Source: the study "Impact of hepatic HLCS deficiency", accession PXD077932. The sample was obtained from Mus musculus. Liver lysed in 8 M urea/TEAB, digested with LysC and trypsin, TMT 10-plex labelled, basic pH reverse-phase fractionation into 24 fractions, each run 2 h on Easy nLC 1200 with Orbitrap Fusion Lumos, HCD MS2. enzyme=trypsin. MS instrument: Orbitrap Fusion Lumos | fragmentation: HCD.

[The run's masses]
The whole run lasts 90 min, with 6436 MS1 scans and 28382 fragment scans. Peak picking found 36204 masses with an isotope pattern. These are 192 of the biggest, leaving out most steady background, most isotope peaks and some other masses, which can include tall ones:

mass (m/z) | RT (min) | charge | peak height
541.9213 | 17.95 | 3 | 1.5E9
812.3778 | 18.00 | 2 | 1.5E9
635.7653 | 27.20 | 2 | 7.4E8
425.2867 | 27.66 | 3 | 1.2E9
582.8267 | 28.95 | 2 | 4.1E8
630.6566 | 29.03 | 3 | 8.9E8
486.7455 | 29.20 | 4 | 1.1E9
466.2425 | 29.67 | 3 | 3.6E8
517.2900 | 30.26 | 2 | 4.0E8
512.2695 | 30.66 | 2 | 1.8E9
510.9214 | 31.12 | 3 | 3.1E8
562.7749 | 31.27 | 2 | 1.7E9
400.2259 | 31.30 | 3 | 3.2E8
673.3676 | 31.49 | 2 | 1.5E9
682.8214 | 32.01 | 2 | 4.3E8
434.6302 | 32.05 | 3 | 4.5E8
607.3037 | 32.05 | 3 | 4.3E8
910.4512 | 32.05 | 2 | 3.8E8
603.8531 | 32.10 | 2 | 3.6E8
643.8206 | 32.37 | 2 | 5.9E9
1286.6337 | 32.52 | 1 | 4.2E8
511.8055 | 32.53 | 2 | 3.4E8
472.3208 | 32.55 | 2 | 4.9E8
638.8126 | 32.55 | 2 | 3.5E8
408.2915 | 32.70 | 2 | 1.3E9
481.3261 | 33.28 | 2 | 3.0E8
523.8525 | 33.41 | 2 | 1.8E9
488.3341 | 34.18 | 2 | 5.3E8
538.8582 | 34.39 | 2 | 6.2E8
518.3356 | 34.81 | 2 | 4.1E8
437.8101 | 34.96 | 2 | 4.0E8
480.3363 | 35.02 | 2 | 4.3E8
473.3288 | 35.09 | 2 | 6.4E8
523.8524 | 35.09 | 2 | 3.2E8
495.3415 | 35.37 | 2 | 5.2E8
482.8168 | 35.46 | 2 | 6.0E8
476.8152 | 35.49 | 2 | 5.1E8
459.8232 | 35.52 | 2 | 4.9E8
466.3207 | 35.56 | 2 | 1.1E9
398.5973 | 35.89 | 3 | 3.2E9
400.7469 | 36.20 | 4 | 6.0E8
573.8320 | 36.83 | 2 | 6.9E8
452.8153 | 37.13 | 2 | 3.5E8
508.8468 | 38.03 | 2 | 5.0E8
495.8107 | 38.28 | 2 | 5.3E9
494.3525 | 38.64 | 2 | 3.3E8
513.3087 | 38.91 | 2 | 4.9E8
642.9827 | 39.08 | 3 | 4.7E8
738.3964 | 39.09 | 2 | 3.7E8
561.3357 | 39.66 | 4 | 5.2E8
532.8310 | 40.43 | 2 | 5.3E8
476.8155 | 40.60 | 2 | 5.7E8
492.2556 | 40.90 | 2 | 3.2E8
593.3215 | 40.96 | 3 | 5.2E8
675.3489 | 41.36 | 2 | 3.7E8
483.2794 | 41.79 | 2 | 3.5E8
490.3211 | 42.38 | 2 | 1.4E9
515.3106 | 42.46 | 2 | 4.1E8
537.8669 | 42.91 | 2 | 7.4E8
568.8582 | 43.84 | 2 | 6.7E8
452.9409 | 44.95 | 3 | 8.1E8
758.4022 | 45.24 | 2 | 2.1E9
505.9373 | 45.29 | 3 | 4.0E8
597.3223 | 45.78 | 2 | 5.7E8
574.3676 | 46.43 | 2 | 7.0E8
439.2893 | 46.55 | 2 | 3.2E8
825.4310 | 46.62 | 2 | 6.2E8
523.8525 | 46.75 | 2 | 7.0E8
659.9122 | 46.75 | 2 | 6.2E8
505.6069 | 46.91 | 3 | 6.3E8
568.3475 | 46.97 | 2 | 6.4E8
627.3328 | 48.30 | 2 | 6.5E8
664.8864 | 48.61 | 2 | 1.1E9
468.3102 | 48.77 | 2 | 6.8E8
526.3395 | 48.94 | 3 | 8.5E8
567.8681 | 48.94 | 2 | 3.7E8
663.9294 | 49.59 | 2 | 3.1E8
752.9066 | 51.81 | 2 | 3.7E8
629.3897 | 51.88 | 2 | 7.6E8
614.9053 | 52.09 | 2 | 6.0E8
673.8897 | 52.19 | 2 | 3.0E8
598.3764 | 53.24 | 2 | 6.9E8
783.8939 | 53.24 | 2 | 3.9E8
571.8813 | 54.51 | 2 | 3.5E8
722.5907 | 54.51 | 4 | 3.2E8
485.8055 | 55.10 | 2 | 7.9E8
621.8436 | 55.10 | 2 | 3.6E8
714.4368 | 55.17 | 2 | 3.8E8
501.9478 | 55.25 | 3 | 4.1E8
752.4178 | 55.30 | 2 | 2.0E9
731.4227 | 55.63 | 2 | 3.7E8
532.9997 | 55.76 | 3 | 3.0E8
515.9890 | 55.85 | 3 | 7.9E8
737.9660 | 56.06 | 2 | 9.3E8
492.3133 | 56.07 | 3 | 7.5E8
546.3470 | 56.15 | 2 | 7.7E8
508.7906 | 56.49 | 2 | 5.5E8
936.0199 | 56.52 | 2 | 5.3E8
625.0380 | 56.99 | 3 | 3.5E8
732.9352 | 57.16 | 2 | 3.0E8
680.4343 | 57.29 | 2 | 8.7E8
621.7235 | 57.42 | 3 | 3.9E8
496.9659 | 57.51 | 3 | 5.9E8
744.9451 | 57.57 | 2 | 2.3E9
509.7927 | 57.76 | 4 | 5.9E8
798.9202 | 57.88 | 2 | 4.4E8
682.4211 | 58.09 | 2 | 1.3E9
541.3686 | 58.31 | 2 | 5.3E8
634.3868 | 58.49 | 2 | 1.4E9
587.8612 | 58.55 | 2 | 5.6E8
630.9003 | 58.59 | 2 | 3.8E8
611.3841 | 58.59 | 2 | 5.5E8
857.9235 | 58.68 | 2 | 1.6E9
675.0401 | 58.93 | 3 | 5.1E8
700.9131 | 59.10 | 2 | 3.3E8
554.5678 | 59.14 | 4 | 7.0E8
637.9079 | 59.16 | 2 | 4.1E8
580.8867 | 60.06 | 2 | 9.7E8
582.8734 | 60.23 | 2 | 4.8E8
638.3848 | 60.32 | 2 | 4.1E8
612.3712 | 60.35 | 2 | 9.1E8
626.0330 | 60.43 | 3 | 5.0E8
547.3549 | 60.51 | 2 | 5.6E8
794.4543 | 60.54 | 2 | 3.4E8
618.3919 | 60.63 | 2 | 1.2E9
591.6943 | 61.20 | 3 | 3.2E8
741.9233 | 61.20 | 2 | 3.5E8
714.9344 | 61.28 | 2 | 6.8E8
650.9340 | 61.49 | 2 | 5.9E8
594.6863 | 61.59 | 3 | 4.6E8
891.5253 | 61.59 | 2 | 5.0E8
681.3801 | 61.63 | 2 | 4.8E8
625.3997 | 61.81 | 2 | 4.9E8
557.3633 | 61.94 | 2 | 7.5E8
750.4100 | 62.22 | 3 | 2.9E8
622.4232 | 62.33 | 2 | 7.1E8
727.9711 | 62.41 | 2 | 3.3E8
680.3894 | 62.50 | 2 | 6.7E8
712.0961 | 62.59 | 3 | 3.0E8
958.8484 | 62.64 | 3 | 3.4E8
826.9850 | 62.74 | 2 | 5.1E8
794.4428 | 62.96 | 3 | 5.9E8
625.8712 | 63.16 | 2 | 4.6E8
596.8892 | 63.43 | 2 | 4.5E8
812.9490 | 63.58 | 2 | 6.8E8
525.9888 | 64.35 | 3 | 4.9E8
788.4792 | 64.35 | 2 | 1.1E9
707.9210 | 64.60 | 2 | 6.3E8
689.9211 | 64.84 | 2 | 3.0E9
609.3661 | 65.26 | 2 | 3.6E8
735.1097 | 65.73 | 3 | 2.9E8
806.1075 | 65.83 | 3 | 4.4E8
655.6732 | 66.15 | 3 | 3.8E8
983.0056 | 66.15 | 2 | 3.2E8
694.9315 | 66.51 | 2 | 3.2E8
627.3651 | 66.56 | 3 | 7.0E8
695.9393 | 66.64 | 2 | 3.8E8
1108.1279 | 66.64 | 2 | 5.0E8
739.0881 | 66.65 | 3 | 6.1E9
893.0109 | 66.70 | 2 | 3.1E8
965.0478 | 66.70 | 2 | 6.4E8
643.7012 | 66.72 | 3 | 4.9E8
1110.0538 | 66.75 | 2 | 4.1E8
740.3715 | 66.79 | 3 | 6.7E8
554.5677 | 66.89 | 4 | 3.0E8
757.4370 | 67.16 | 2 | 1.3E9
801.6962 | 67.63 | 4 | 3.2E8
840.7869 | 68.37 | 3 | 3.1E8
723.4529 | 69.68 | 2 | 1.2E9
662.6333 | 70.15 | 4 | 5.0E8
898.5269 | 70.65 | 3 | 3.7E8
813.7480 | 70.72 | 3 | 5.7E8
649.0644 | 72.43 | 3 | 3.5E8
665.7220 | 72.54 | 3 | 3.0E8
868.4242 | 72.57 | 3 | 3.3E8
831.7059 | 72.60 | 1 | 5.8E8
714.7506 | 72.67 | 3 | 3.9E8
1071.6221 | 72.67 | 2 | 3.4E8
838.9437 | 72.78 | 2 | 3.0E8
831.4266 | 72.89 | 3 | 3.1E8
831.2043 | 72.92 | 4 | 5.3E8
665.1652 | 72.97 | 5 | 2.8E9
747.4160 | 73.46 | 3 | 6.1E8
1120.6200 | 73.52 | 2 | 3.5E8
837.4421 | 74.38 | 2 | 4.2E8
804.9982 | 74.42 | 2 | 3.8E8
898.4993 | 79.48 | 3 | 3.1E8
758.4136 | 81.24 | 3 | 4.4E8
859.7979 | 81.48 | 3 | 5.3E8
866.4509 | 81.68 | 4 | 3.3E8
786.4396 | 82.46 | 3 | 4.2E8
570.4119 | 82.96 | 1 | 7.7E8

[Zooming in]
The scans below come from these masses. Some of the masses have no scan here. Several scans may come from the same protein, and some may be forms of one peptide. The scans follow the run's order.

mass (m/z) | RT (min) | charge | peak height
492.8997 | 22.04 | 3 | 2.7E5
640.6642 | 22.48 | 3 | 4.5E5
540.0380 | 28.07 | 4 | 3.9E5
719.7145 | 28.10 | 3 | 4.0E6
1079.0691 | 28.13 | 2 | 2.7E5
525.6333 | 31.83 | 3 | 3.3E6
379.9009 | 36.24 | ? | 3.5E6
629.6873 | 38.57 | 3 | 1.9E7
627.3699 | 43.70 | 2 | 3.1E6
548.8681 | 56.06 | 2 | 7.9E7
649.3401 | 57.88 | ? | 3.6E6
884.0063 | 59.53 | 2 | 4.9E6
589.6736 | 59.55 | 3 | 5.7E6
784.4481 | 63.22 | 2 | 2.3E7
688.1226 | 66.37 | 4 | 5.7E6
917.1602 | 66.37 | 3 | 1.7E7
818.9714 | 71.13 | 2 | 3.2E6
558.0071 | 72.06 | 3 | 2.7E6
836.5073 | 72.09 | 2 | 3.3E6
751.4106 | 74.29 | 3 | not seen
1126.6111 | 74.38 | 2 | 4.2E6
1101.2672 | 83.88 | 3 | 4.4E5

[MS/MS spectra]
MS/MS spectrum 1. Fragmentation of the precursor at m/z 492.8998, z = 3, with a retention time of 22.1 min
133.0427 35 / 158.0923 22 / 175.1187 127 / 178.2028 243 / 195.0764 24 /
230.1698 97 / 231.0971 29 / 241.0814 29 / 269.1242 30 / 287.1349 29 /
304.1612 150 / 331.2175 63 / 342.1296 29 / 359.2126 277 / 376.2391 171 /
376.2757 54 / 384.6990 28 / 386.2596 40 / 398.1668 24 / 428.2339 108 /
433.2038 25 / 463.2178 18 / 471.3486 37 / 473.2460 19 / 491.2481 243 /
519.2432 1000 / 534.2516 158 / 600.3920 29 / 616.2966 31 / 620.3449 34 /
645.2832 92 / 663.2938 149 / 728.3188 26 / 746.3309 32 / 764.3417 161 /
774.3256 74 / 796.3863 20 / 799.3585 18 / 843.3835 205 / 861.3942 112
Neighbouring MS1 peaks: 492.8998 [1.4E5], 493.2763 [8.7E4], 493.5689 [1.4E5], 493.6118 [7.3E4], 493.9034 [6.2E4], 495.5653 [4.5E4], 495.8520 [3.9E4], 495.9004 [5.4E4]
Matched peaks: 175.1187 [y1], 304.1612 [y2], 433.2038 [y3], 534.2516 [y4], 663.2938 [y5], 764.3417 [y6], 861.3942 [y7], 359.2126 [b1], 519.2432 [b2], 616.2966 [b3], 158.0923 [y1-NH3], 287.1349 [y2-NH3], 645.2832 [y5-H2O], 746.3309 [y6-H2O], 843.3835 [y7-H2O], 796.3863 [b5-H2O], 331.2175 [a1], 491.2481 [a2], 231.0971 [int(TE)], 133.0427 [imm(C(cam))], 230.1698 [tag ion]
Peptide candidates:
1. [+229.1629]-EC[+57.0215]PPTETEER: confident

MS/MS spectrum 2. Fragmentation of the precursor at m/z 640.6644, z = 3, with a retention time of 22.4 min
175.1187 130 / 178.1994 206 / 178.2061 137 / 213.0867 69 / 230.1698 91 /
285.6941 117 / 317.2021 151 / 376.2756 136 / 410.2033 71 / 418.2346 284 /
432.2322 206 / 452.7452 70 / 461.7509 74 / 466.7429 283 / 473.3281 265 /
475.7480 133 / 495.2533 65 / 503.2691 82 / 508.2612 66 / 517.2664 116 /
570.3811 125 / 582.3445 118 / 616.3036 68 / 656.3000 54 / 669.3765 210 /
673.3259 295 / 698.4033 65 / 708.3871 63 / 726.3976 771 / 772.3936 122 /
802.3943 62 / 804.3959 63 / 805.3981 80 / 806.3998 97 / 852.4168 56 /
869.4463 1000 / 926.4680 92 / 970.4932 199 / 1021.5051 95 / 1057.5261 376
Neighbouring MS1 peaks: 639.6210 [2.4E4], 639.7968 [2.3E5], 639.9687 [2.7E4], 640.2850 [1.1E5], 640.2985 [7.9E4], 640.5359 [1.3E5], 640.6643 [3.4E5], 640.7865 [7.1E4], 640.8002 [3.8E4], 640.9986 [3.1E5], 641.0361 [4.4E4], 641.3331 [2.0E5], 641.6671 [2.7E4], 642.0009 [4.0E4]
Matched peaks: 175.1187 [y1], 616.3036 [y5], 673.3259 [y6], 772.3936 [y7], 869.4463 [y8], 970.4932 [y9], 1057.5261 [y10], 802.3943 [y16++], 317.2021 [b1], 582.3445 [b4], 669.3765 [b5], 726.3976 [b6], 432.2322 [b7++], 475.7480 [b8++], 656.3000 [y6-NH3], 852.4168 [y8-NH3], 708.3871 [b6-H2O], 466.7429 [b8-H2O++], 517.2664 [b9-H2O++], 698.4033 [a6], 410.2033 [int(PPASG)], 230.1698 [tag ion]
Peptide candidates:
1. [+229.1629]-SPPASGHSTPVGPTQDR: confident

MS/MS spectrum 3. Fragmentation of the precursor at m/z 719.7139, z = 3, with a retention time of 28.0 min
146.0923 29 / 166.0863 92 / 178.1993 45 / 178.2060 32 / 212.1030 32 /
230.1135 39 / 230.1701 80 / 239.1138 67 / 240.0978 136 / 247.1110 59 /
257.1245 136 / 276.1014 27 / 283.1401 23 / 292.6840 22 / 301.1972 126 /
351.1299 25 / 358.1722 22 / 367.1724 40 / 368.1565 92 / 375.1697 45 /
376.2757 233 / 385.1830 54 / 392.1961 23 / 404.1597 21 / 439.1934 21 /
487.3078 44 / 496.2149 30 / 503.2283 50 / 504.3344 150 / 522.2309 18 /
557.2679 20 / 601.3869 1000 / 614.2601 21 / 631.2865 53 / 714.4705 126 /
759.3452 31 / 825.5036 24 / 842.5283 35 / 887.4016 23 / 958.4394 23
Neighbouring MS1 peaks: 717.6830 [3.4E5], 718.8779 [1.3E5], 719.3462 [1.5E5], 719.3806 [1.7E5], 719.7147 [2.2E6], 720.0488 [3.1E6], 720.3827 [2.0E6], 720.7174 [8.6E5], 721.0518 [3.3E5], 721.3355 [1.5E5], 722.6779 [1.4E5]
Matched peaks: 376.2757 [y1], 504.3344 [y2], 601.3869 [y3], 301.1972 [y3++], 714.4705 [y4], 842.5283 [y5], 247.1110 [b2], 375.1697 [b3], 503.2283 [b4], 631.2865 [b5], 759.3452 [b6], 887.4016 [b7], 958.4394 [b8], 487.3078 [y2-NH3], 292.6840 [y3-NH3++], 825.5036 [y5-NH3], 614.2601 [b5-NH3], 212.1030 [int(TQ-H2O)], 230.1135 [int(TQ)], 257.1245 [int(QQ)], 276.1014 [int(M[+15.9949]Q)], 358.1722 [int(TQQ)], 385.1830 [int(QQQ)], 404.1597 [int(M[+15.9949]QQ)], 230.1701 [tag ion]
Peptide candidates:
1. VM[+15.9949]QQQQQATQQQLPQK[+229.1629]: confident

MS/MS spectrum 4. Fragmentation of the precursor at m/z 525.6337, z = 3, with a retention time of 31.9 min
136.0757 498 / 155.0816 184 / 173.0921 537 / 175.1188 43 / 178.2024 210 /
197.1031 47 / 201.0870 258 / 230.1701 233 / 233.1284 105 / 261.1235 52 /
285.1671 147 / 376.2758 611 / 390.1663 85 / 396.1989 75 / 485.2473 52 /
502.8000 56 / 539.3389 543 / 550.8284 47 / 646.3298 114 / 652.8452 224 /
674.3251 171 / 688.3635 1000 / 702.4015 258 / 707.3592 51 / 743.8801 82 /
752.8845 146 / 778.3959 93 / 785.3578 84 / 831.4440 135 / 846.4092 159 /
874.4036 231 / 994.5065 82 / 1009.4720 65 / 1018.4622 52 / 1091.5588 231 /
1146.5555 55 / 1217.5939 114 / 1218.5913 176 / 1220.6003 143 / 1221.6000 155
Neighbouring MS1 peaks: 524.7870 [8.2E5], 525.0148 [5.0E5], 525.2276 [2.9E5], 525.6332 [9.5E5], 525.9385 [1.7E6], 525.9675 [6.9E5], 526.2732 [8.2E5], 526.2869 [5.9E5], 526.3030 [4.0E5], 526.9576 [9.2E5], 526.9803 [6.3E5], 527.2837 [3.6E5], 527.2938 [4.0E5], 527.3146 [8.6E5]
Matched peaks: -
Peptide candidates: no peptide assigned

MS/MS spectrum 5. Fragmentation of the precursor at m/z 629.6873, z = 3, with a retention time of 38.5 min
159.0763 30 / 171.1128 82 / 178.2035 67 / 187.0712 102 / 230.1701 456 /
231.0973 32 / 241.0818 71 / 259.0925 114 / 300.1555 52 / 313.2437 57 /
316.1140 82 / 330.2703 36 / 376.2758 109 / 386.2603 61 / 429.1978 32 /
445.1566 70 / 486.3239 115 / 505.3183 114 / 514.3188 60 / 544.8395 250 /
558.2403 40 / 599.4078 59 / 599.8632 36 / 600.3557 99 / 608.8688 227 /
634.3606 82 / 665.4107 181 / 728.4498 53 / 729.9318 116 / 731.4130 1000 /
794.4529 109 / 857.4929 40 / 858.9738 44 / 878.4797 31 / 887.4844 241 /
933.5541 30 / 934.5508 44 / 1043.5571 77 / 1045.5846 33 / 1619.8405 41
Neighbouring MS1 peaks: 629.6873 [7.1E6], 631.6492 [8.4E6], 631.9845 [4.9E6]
Matched peaks: 376.2758 [y1], 505.3183 [y2], 634.3606 [y3], 731.4130 [y4], 544.8395 [y5++], 608.8688 [y6++], 665.4107 [y7++], 729.9318 [y8++], 794.4529 [y9++], 858.9738 [y10++], 887.4844 [y11++], 171.1128 [b2], 300.1555 [b3], 429.1978 [b4], 558.2403 [b5], 599.8632 [y6-H2O++], 600.3557 [y6-NH3++], 878.4797 [y11-H2O++], 159.0763 [int(GE-CO)], 187.0712 [int(GE)], 231.0973 [int(EE-CO)], 241.0818 [int(EE-H2O)], 259.0925 [int(EE)], 316.1140 [int(GEE)], 445.1566 [int(GEEE)], 486.3239 [int(QK[+229.1629])], 599.4078 [int(IQK[+229.1629])], 728.4498 [int(EIQK[+229.1629])], 230.1701 [tag ion]
Peptide candidates:
1. IGEEEIQK[+229.1629]PEEK[+229.1629]: confident

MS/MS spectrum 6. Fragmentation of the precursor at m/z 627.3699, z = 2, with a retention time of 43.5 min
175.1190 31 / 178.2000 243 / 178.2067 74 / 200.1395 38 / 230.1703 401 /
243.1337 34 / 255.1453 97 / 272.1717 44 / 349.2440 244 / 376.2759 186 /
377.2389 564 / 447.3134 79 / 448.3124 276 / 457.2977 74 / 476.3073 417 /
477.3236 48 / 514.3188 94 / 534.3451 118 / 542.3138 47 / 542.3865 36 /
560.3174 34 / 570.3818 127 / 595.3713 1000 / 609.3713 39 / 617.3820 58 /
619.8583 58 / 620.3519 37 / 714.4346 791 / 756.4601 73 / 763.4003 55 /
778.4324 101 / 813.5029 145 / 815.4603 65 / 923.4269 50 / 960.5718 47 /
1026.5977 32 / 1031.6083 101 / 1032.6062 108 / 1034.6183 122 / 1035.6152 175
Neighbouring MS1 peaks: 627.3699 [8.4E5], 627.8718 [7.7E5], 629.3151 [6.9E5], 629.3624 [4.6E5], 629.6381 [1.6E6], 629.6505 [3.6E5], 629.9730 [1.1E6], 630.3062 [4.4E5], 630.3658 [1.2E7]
Matched peaks: 376.2759 [y1], 447.3134 [y2], 534.3451 [y3], 778.4324 [y5], 377.2389 [b1], 476.3073 [b2], 617.3820 [y4-CH4SO], 714.4346 [y5-CH4SO], 813.5029 [y6-CH4SO], 349.2440 [a1], 448.3124 [a2], 595.3713 [p-CH4SO++], 230.1703 [tag ion]
Peptide candidates:
1. [+229.1629]-FVPM[+15.9949]SAK[+229.1629]: confident

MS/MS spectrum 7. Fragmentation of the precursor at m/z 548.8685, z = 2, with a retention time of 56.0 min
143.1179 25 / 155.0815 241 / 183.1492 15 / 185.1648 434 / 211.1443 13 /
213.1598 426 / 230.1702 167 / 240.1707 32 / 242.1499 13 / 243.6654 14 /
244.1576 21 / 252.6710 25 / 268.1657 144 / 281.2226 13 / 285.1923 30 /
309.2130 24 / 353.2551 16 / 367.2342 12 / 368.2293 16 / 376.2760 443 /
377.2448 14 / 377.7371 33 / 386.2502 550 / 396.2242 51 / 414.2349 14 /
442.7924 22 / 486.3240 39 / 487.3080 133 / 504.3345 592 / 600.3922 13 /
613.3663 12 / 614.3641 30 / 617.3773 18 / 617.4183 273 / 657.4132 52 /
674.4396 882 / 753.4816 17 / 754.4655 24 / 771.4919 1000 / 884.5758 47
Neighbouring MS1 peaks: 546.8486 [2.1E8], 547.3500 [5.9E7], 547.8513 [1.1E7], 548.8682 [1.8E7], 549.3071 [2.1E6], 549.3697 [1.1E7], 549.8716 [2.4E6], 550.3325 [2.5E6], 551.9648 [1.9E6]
Matched peaks: 376.2760 [y1], 504.3345 [y2], 617.4183 [y3], 674.4396 [y4], 771.4919 [y5], 386.2502 [y5++], 884.5758 [y6], 442.7924 [y6++], 213.1598 [b2], 486.3240 [y2-H2O], 487.3080 [y2-NH3], 600.3922 [y3-NH3], 657.4132 [y4-NH3], 754.4655 [y5-NH3], 377.7371 [y5-NH3++], 185.1648 [a2], 155.0815 [int(PG)], 183.1492 [int(LP-CO)], 211.1443 [int(LP)], 242.1499 [int(LQ)], 268.1657 [int(LPG)], 396.2242 [int(PGLQ)], 230.1702 [tag ion]
Peptide candidates:
1. VLLPGLQK[+229.1629]: confident

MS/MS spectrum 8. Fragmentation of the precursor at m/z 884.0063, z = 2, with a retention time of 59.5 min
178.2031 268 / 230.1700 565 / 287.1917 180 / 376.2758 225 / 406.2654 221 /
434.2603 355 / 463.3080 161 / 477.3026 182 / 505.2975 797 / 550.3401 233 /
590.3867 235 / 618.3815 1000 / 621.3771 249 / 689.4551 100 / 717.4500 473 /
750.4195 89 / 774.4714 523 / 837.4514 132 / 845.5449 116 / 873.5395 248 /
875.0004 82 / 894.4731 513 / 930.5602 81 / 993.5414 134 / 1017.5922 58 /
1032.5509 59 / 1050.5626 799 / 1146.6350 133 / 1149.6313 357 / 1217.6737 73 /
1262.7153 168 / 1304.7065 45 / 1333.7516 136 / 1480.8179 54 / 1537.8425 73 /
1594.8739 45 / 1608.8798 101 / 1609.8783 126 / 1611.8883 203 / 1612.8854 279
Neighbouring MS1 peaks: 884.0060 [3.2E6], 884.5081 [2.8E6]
Matched peaks: 376.2758 [y1], 463.3080 [y2], 550.3401 [y3], 621.3771 [y4], 750.4195 [y5], 837.4514 [y6], 894.4731 [y7], 993.5414 [y8], 1050.5626 [y9], 1149.6313 [y10], 1262.7153 [y11], 1333.7516 [y12], 1480.8179 [y13], 287.1917 [b1], 434.2603 [b2], 505.2975 [b3], 618.3815 [b4], 717.4500 [b5], 774.4714 [b6], 873.5395 [b7], 930.5602 [b8], 1017.5922 [b9], 1146.6350 [b10], 1217.6737 [b11], 1304.7065 [b12], 1032.5509 [y9-H2O], 406.2654 [a2], 477.3026 [a3], 590.3867 [a4], 689.4551 [a5], 845.5449 [a7], 875.0004 [p-H2O++], 230.1700 [tag ion]
Peptide candidates:
1. [+229.1629]-GFALVGVGSEASSK[+229.1629]: confident

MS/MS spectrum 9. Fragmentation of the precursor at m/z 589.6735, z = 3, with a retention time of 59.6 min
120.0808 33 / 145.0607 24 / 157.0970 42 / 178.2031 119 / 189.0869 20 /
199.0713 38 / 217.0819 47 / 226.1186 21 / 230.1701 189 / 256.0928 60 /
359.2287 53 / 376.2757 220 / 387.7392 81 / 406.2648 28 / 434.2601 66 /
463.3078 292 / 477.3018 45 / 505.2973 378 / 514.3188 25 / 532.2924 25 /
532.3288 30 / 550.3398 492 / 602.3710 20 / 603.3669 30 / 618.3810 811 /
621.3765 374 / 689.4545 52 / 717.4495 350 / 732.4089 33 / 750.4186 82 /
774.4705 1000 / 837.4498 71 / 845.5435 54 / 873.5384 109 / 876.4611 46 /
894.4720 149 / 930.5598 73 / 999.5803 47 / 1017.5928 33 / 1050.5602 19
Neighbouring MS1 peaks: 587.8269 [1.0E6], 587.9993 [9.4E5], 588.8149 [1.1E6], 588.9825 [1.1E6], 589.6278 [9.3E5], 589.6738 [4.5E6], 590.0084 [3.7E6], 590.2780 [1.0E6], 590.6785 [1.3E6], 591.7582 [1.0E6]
Same neutral mass as scan 8, at another charge and at about the same time. Recurring here: that scan's y1, y2, y3, y4, y5, y6, y7 and y9.
Matched peaks: 376.2757 [y1], 463.3078 [y2], 550.3398 [y3], 621.3765 [y4], 750.4186 [y5], 837.4498 [y6], 894.4720 [y7], 1050.5602 [y9], 434.2601 [b2], 505.2973 [b3], 618.3810 [b4], 717.4495 [b5], 774.4705 [b6], 873.5384 [b7], 930.5598 [b8], 1017.5928 [b9], 532.3288 [y3-H2O], 603.3669 [y4-H2O], 732.4089 [y5-H2O], 876.4611 [y7-H2O], 999.5803 [b9-H2O], 406.2648 [a2], 477.3018 [a3], 689.4545 [a5], 845.5435 [a7], 145.0607 [int(GS)], 157.0970 [int(VG)], 189.0869 [int(SE-CO)], 199.0713 [int(SE-H2O)], 217.0819 [int(SE)], 120.0808 [imm(F)], 230.1701 [tag ion]
Peptide candidates:
1. [+229.1629]-GFALVGVGSEASSK[+229.1629]: confident

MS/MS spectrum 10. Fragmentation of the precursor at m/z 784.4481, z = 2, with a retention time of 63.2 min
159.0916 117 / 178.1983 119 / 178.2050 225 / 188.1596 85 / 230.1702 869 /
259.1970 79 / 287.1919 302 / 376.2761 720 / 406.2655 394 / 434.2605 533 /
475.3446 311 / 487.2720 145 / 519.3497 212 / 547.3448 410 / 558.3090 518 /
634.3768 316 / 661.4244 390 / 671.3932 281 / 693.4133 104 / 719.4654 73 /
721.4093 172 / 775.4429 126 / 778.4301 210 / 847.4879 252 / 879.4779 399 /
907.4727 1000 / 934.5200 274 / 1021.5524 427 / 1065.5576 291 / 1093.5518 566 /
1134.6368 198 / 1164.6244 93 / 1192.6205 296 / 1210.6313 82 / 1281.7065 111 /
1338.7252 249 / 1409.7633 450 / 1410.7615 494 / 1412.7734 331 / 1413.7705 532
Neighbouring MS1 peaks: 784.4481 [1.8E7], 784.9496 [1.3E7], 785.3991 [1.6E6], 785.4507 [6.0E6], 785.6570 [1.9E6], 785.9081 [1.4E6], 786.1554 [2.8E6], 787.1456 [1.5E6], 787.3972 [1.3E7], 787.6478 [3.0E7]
Matched peaks: 376.2761 [y1], 475.3446 [y2], 661.4244 [y3], 847.4879 [y5], 934.5200 [y6], 1021.5524 [y7], 1134.6368 [y8], 1281.7065 [y9], 287.1919 [b1], 434.2605 [b2], 547.3448 [b3], 634.3768 [b4], 721.4093 [b5], 778.4301 [b6], 907.4727 [b7], 1093.5518 [b8], 1192.6205 [b9], 259.1970 [a1], 406.2655 [a2], 519.3497 [a3], 693.4133 [a5], 879.4779 [a7], 1065.5576 [a8], 1164.6244 [a9], 775.4429 [p-H2O++], 159.0916 [imm(W)], 230.1702 [tag ion]
Peptide candidates:
1. [+229.1629]-GFLSSGEWVK[+229.1629]: confident

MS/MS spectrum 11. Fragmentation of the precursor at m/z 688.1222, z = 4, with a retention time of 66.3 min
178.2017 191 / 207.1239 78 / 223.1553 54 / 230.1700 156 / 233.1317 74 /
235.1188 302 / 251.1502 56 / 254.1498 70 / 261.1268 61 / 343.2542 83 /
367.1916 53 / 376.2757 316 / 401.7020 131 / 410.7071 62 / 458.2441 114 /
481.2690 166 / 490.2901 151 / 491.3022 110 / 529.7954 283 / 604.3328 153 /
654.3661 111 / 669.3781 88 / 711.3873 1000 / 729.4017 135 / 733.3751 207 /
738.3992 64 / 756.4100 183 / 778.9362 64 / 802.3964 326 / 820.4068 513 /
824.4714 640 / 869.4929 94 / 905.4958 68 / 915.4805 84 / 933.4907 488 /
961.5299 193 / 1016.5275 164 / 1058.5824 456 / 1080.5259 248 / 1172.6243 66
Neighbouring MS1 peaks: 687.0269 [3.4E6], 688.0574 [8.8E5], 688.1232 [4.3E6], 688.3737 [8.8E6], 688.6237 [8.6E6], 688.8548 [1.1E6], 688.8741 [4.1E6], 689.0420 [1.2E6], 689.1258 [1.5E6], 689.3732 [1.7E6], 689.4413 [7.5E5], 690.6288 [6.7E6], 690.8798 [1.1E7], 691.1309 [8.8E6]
Matched peaks: 376.2757 [y1], 491.3022 [y2], 654.3661 [y3], 711.3873 [y4], 824.4714 [y5], 961.5299 [y6], 481.2690 [y6++], 1058.5824 [y7], 529.7954 [y7++], 1172.6243 [y8], 729.4017 [y11++], 778.9362 [y12++], 343.2542 [b1], 490.2901 [b2], 604.3328 [b3], 733.3751 [b4], 820.4068 [b5], 933.4907 [b6], 1080.5259 [b7], 669.3781 [b4-CH4SO], 756.4100 [b5-CH4SO], 802.3964 [b5-H2O], 869.4929 [b6-CH4SO], 915.4805 [b6-H2O], 1016.5275 [b7-CH4SO], 905.4958 [a6], 207.1239 [int(PH-CO)], 223.1553 [int(HI-CO)], 233.1317 [int(LM[+15.9949]-CO)], 235.1188 [int(PH)], 251.1502 [int(HI)], 261.1268 [int(LM[+15.9949])], 230.1700 [tag ion]
Peptide candidates:
1. [+229.1629]-LM[+15.9949]NESLM[+15.9949]LVTALNPHIGYDK[+229.1629]: confident

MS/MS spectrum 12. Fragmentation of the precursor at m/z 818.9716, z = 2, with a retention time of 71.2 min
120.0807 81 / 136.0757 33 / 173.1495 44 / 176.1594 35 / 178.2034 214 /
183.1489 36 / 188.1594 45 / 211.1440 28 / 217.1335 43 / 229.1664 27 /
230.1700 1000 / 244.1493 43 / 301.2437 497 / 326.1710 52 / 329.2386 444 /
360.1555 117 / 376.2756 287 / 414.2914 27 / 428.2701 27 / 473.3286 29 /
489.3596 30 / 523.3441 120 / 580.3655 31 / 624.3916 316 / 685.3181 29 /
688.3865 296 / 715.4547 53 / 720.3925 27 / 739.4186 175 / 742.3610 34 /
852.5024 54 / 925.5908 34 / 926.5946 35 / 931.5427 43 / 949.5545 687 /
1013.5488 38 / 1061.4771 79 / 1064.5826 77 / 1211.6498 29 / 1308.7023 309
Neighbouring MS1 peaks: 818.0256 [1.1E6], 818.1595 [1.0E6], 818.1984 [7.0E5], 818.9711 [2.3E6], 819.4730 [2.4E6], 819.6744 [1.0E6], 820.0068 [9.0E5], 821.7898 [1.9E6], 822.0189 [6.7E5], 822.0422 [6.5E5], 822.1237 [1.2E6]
Matched peaks: 376.2756 [y1], 523.3441 [y2], 624.3916 [y3], 739.4186 [y4], 852.5024 [y5], 949.5545 [y6], 1064.5826 [y7], 1211.6498 [y8], 1308.7023 [y9], 329.2386 [b1], 688.3865 [b4], 1013.5488 [b7], 931.5427 [y6-H2O], 301.2437 [a1], 183.1489 [int(PL-CO)], 211.1440 [int(PL)], 326.1710 [int(DPL)], 360.1555 [int(PFD)], 685.3181 [int(PFDPLD)], 120.0807 [imm(F)], 230.1700 [tag ion]
Peptide candidates:
1. [+229.1629]-VPFDPLDTFK[+229.1629]: confident

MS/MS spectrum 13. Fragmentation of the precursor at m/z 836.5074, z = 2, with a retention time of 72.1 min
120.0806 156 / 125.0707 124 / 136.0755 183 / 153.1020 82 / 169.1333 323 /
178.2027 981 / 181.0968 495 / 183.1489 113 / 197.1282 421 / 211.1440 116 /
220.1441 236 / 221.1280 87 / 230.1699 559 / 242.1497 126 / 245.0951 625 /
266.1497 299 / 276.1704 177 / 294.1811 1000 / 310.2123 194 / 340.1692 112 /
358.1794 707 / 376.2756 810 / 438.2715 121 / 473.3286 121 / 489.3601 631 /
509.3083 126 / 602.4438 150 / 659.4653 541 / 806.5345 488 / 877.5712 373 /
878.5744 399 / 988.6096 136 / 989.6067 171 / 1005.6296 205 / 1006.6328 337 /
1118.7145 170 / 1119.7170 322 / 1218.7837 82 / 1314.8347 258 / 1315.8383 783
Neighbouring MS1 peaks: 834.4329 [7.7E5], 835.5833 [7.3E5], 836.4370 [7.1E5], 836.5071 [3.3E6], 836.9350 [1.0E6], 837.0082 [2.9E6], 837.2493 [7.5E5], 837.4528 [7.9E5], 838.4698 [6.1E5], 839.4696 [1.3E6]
Matched peaks: 376.2756 [y1], 489.3601 [y2], 602.4438 [y3], 659.4653 [y4], 806.5345 [y5], 877.5712 [y6], 1005.6296 [y7], 1118.7145 [y8], 1314.8347 [y10], 245.0951 [b2], 358.1794 [b3], 988.6096 [y7-NH3], 181.0968 [b2-CH4SO], 294.1811 [b3-CH4SO], 340.1692 [b3-H2O], 169.1333 [int(PV-CO)], 183.1489 [int(PI-CO)], 197.1282 [int(PV)], 211.1440 [int(PI)], 242.1497 [int(IQ)], 310.2123 [int(IPV)], 438.2715 [int(PVIQ)], 509.3083 [int(PVIQA)], 120.0806 [imm(F)], 230.1699 [tag ion], 878.5744 [y6 isotope]
Peptide candidates:
1. M[+15.9949]PIPVIQAFGILK[+229.1629]: probable

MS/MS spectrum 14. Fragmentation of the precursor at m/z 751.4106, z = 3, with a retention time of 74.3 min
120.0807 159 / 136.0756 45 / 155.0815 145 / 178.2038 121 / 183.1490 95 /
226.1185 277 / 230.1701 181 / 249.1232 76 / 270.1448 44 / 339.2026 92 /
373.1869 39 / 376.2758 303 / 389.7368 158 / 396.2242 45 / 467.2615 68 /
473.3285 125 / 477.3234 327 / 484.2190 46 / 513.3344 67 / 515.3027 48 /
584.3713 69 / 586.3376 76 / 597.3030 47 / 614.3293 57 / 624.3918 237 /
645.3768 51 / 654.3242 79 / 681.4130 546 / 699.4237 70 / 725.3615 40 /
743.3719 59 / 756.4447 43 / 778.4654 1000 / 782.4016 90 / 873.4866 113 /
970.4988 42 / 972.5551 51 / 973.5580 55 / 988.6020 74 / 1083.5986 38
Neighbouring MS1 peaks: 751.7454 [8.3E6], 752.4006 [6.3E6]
Matched peaks: 376.2758 [y1], 477.3234 [y2], 624.3918 [y3], 681.4130 [y4], 778.4654 [y5], 389.7368 [y5++], 988.6020 [y7], 743.3719 [b7], 484.2190 [b4-H2O], 597.3030 [b5-H2O], 654.3242 [b6-H2O], 725.3615 [b7-H2O], 249.1232 [a2], 155.0815 [int(PG)], 226.1185 [int(PQ)], 339.2026 [int(PQL)], 373.1869 [int(FPQ)], 396.2242 [int(PQLG)], 467.2615 [int(PQLGA)], 614.3293 [int(PQLGAF)], 120.0807 [imm(F)], 230.1701 [tag ion]
Peptide candidates:
1. EFPQLGAFSSLSPIPGFTK[+229.1629]: probable

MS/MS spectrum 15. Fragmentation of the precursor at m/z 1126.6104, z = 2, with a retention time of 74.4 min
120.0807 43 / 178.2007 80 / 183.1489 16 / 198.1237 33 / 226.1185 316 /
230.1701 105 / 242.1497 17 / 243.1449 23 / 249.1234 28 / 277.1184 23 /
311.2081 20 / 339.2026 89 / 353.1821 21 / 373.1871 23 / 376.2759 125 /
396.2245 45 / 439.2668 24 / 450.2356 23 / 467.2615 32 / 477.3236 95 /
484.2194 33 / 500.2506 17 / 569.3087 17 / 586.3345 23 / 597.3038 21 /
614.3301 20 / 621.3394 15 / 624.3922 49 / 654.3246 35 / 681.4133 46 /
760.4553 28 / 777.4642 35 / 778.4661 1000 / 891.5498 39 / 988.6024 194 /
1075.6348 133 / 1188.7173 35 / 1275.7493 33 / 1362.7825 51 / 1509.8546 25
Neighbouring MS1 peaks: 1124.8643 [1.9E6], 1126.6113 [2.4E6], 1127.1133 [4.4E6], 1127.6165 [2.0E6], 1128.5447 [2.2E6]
Same neutral mass as scan 14, at another charge and at about the same time. The peaks in common include scan 14's y1, y2, y3, y4, y5 and y7.
Matched peaks: 376.2759 [y1], 477.3236 [y2], 624.3922 [y3], 681.4133 [y4], 778.4661 [y5], 891.5498 [y6], 988.6024 [y7], 1075.6348 [y8], 1188.7173 [y9], 1275.7493 [y10], 1362.7825 [y11], 1509.8546 [y12], 277.1184 [b2], 760.4553 [y5-H2O], 484.2194 [b4-H2O], 597.3038 [b5-H2O], 654.3246 [b6-H2O], 249.1234 [a2], 198.1237 [int(PQ-CO)], 226.1185 [int(PQ)], 242.1497 [int(QL)], 339.2026 [int(PQL)], 373.1871 [int(FPQ)], 396.2245 [int(PQLG)], 467.2615 [int(PQLGA)], 614.3301 [int(PQLGAF)], 120.0807 [imm(F)], 230.1701 [tag ion]
Peptide candidates:
1. EFPQLGAFSSLSPIPGFTK[+229.1629]: confident

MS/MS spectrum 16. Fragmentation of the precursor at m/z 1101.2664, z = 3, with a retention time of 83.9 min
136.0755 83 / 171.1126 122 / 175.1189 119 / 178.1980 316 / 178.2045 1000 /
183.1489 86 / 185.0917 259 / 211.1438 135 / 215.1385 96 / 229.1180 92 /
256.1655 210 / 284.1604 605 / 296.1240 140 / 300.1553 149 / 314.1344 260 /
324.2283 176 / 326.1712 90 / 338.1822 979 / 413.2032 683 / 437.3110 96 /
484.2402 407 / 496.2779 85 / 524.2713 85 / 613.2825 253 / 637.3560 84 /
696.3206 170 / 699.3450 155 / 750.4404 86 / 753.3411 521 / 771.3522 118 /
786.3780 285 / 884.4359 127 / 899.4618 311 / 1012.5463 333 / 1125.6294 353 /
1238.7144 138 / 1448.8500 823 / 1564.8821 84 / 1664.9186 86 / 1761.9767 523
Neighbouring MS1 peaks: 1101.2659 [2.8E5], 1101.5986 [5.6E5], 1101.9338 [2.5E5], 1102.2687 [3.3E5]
Matched peaks: 175.1189 [y1], 338.1822 [y2], 699.3450 [y5], 786.3780 [y6], 899.4618 [y7], 1012.5463 [y8], 1125.6294 [y9], 1238.7144 [y10], 1448.8500 [y12], 1664.9186 [y14], 1761.9767 [y15], 185.0917 [b2], 284.1604 [b3], 413.2032 [b4], 484.2402 [b5], 613.2825 [b6], 771.3522 [b8], 884.4359 [b9], 696.3206 [b7-H2O], 753.3411 [b8-H2O], 256.1655 [a3], 171.1126 [int(AV)], 183.1489 [int(LP-CO)], 211.1438 [int(LP)], 215.1385 [int(LT)], 229.1180 [int(VE)], 296.1240 [int(PTD-H2O)], 300.1553 [int(AVE)], 314.1344 [int(PTD)], 324.2283 [int(PLL)], 326.1712 [int(DPL)], 437.3110 [int(PLLL)], 524.2713 [int(PTDPL)], 637.3560 [int(PTDPLL)], 136.0755 [imm(Y)]
Peptide candidates:
1. [+42.0106]-AAVEAETGLLTLESLPTDPLLLILSFVDYR: confident

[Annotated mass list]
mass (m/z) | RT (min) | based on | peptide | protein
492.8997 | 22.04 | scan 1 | [+229.1629]-EC[+57.0215]PPTETEER | Mlycd
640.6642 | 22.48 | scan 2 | [+229.1629]-SPPASGHSTPVGPTQDR | Ssh3
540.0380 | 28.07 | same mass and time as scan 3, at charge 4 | VM[+15.9949]QQQQQATQQQLPQK[+229.1629] | Sf3a1
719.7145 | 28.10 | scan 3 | VM[+15.9949]QQQQQATQQQLPQK[+229.1629] | Sf3a1
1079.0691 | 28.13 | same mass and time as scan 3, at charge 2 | VM[+15.9949]QQQQQATQQQLPQK[+229.1629] | Sf3a1
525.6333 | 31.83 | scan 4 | no label | -
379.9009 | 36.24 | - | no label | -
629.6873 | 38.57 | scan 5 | IGEEEIQK[+229.1629]PEEK[+229.1629] | Sf3a1
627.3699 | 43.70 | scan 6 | [+229.1629]-FVPM[+15.9949]SAK[+229.1629] | Serpina3n
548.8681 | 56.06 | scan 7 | VLLPGLQK[+229.1629] | Fh
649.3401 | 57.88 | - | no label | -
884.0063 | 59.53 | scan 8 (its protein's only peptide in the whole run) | [+229.1629]-GFALVGVGSEASSK[+229.1629] | Cpsf6 (rests on one peptide)
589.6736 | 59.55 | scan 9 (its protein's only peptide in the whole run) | [+229.1629]-GFALVGVGSEASSK[+229.1629] | Cpsf6 (rests on one peptide)
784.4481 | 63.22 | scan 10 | [+229.1629]-GFLSSGEWVK[+229.1629] | Mlycd
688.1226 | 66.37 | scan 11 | [+229.1629]-LM[+15.9949]NESLM[+15.9949]LVTALNPHIGYDK[+229.1629] | Fh
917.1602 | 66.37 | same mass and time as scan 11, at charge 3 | [+229.1629]-LM[+15.9949]NESLM[+15.9949]LVTALNPHIGYDK[+229.1629] | Fh
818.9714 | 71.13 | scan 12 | [+229.1629]-VPFDPLDTFK[+229.1629] | Serpina3n
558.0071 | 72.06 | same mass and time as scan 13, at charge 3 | M[+15.9949]PIPVIQAFGILK[+229.1629] | Fh
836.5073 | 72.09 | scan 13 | M[+15.9949]PIPVIQAFGILK[+229.1629] | Fh
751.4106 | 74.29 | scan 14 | EFPQLGAFSSLSPIPGFTK[+229.1629] | Mlycd
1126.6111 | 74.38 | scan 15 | EFPQLGAFSSLSPIPGFTK[+229.1629] | Mlycd
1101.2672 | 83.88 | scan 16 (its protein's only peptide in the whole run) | [+42.0106]-AAVEAETGLLTLESLPTDPLLLILSFVDYR | Fbxo3 (rests on one peptide)

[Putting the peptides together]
- Scans 1, 10, 14 and 15: 3 peptides of Malonyl-CoA decarboxylase, mitochondrial (Mlycd, Q99J39). These scans cover residues 270-279, 317-335 and 376-385 of its 492 residues.
- Scans 3 and 5: 2 peptides of Splicing factor 3A subunit 1 (Sf3a1, Q8K4Z5). These scans cover residues 116-131 and 486-497 of its 791 residues.
- Scans 6 and 12: 2 peptides of Serine protease inhibitor A3N (Serpina3n, Q91WP6). These scans cover residues 217-226 and 378-384 of its 418 residues.
- Scans 7, 11 and 13: 3 peptides of Fumarate hydratase, mitochondrial (Fh, P97807). These scans cover residues 85-97, 203-210 and 445-464 of its 507 residues.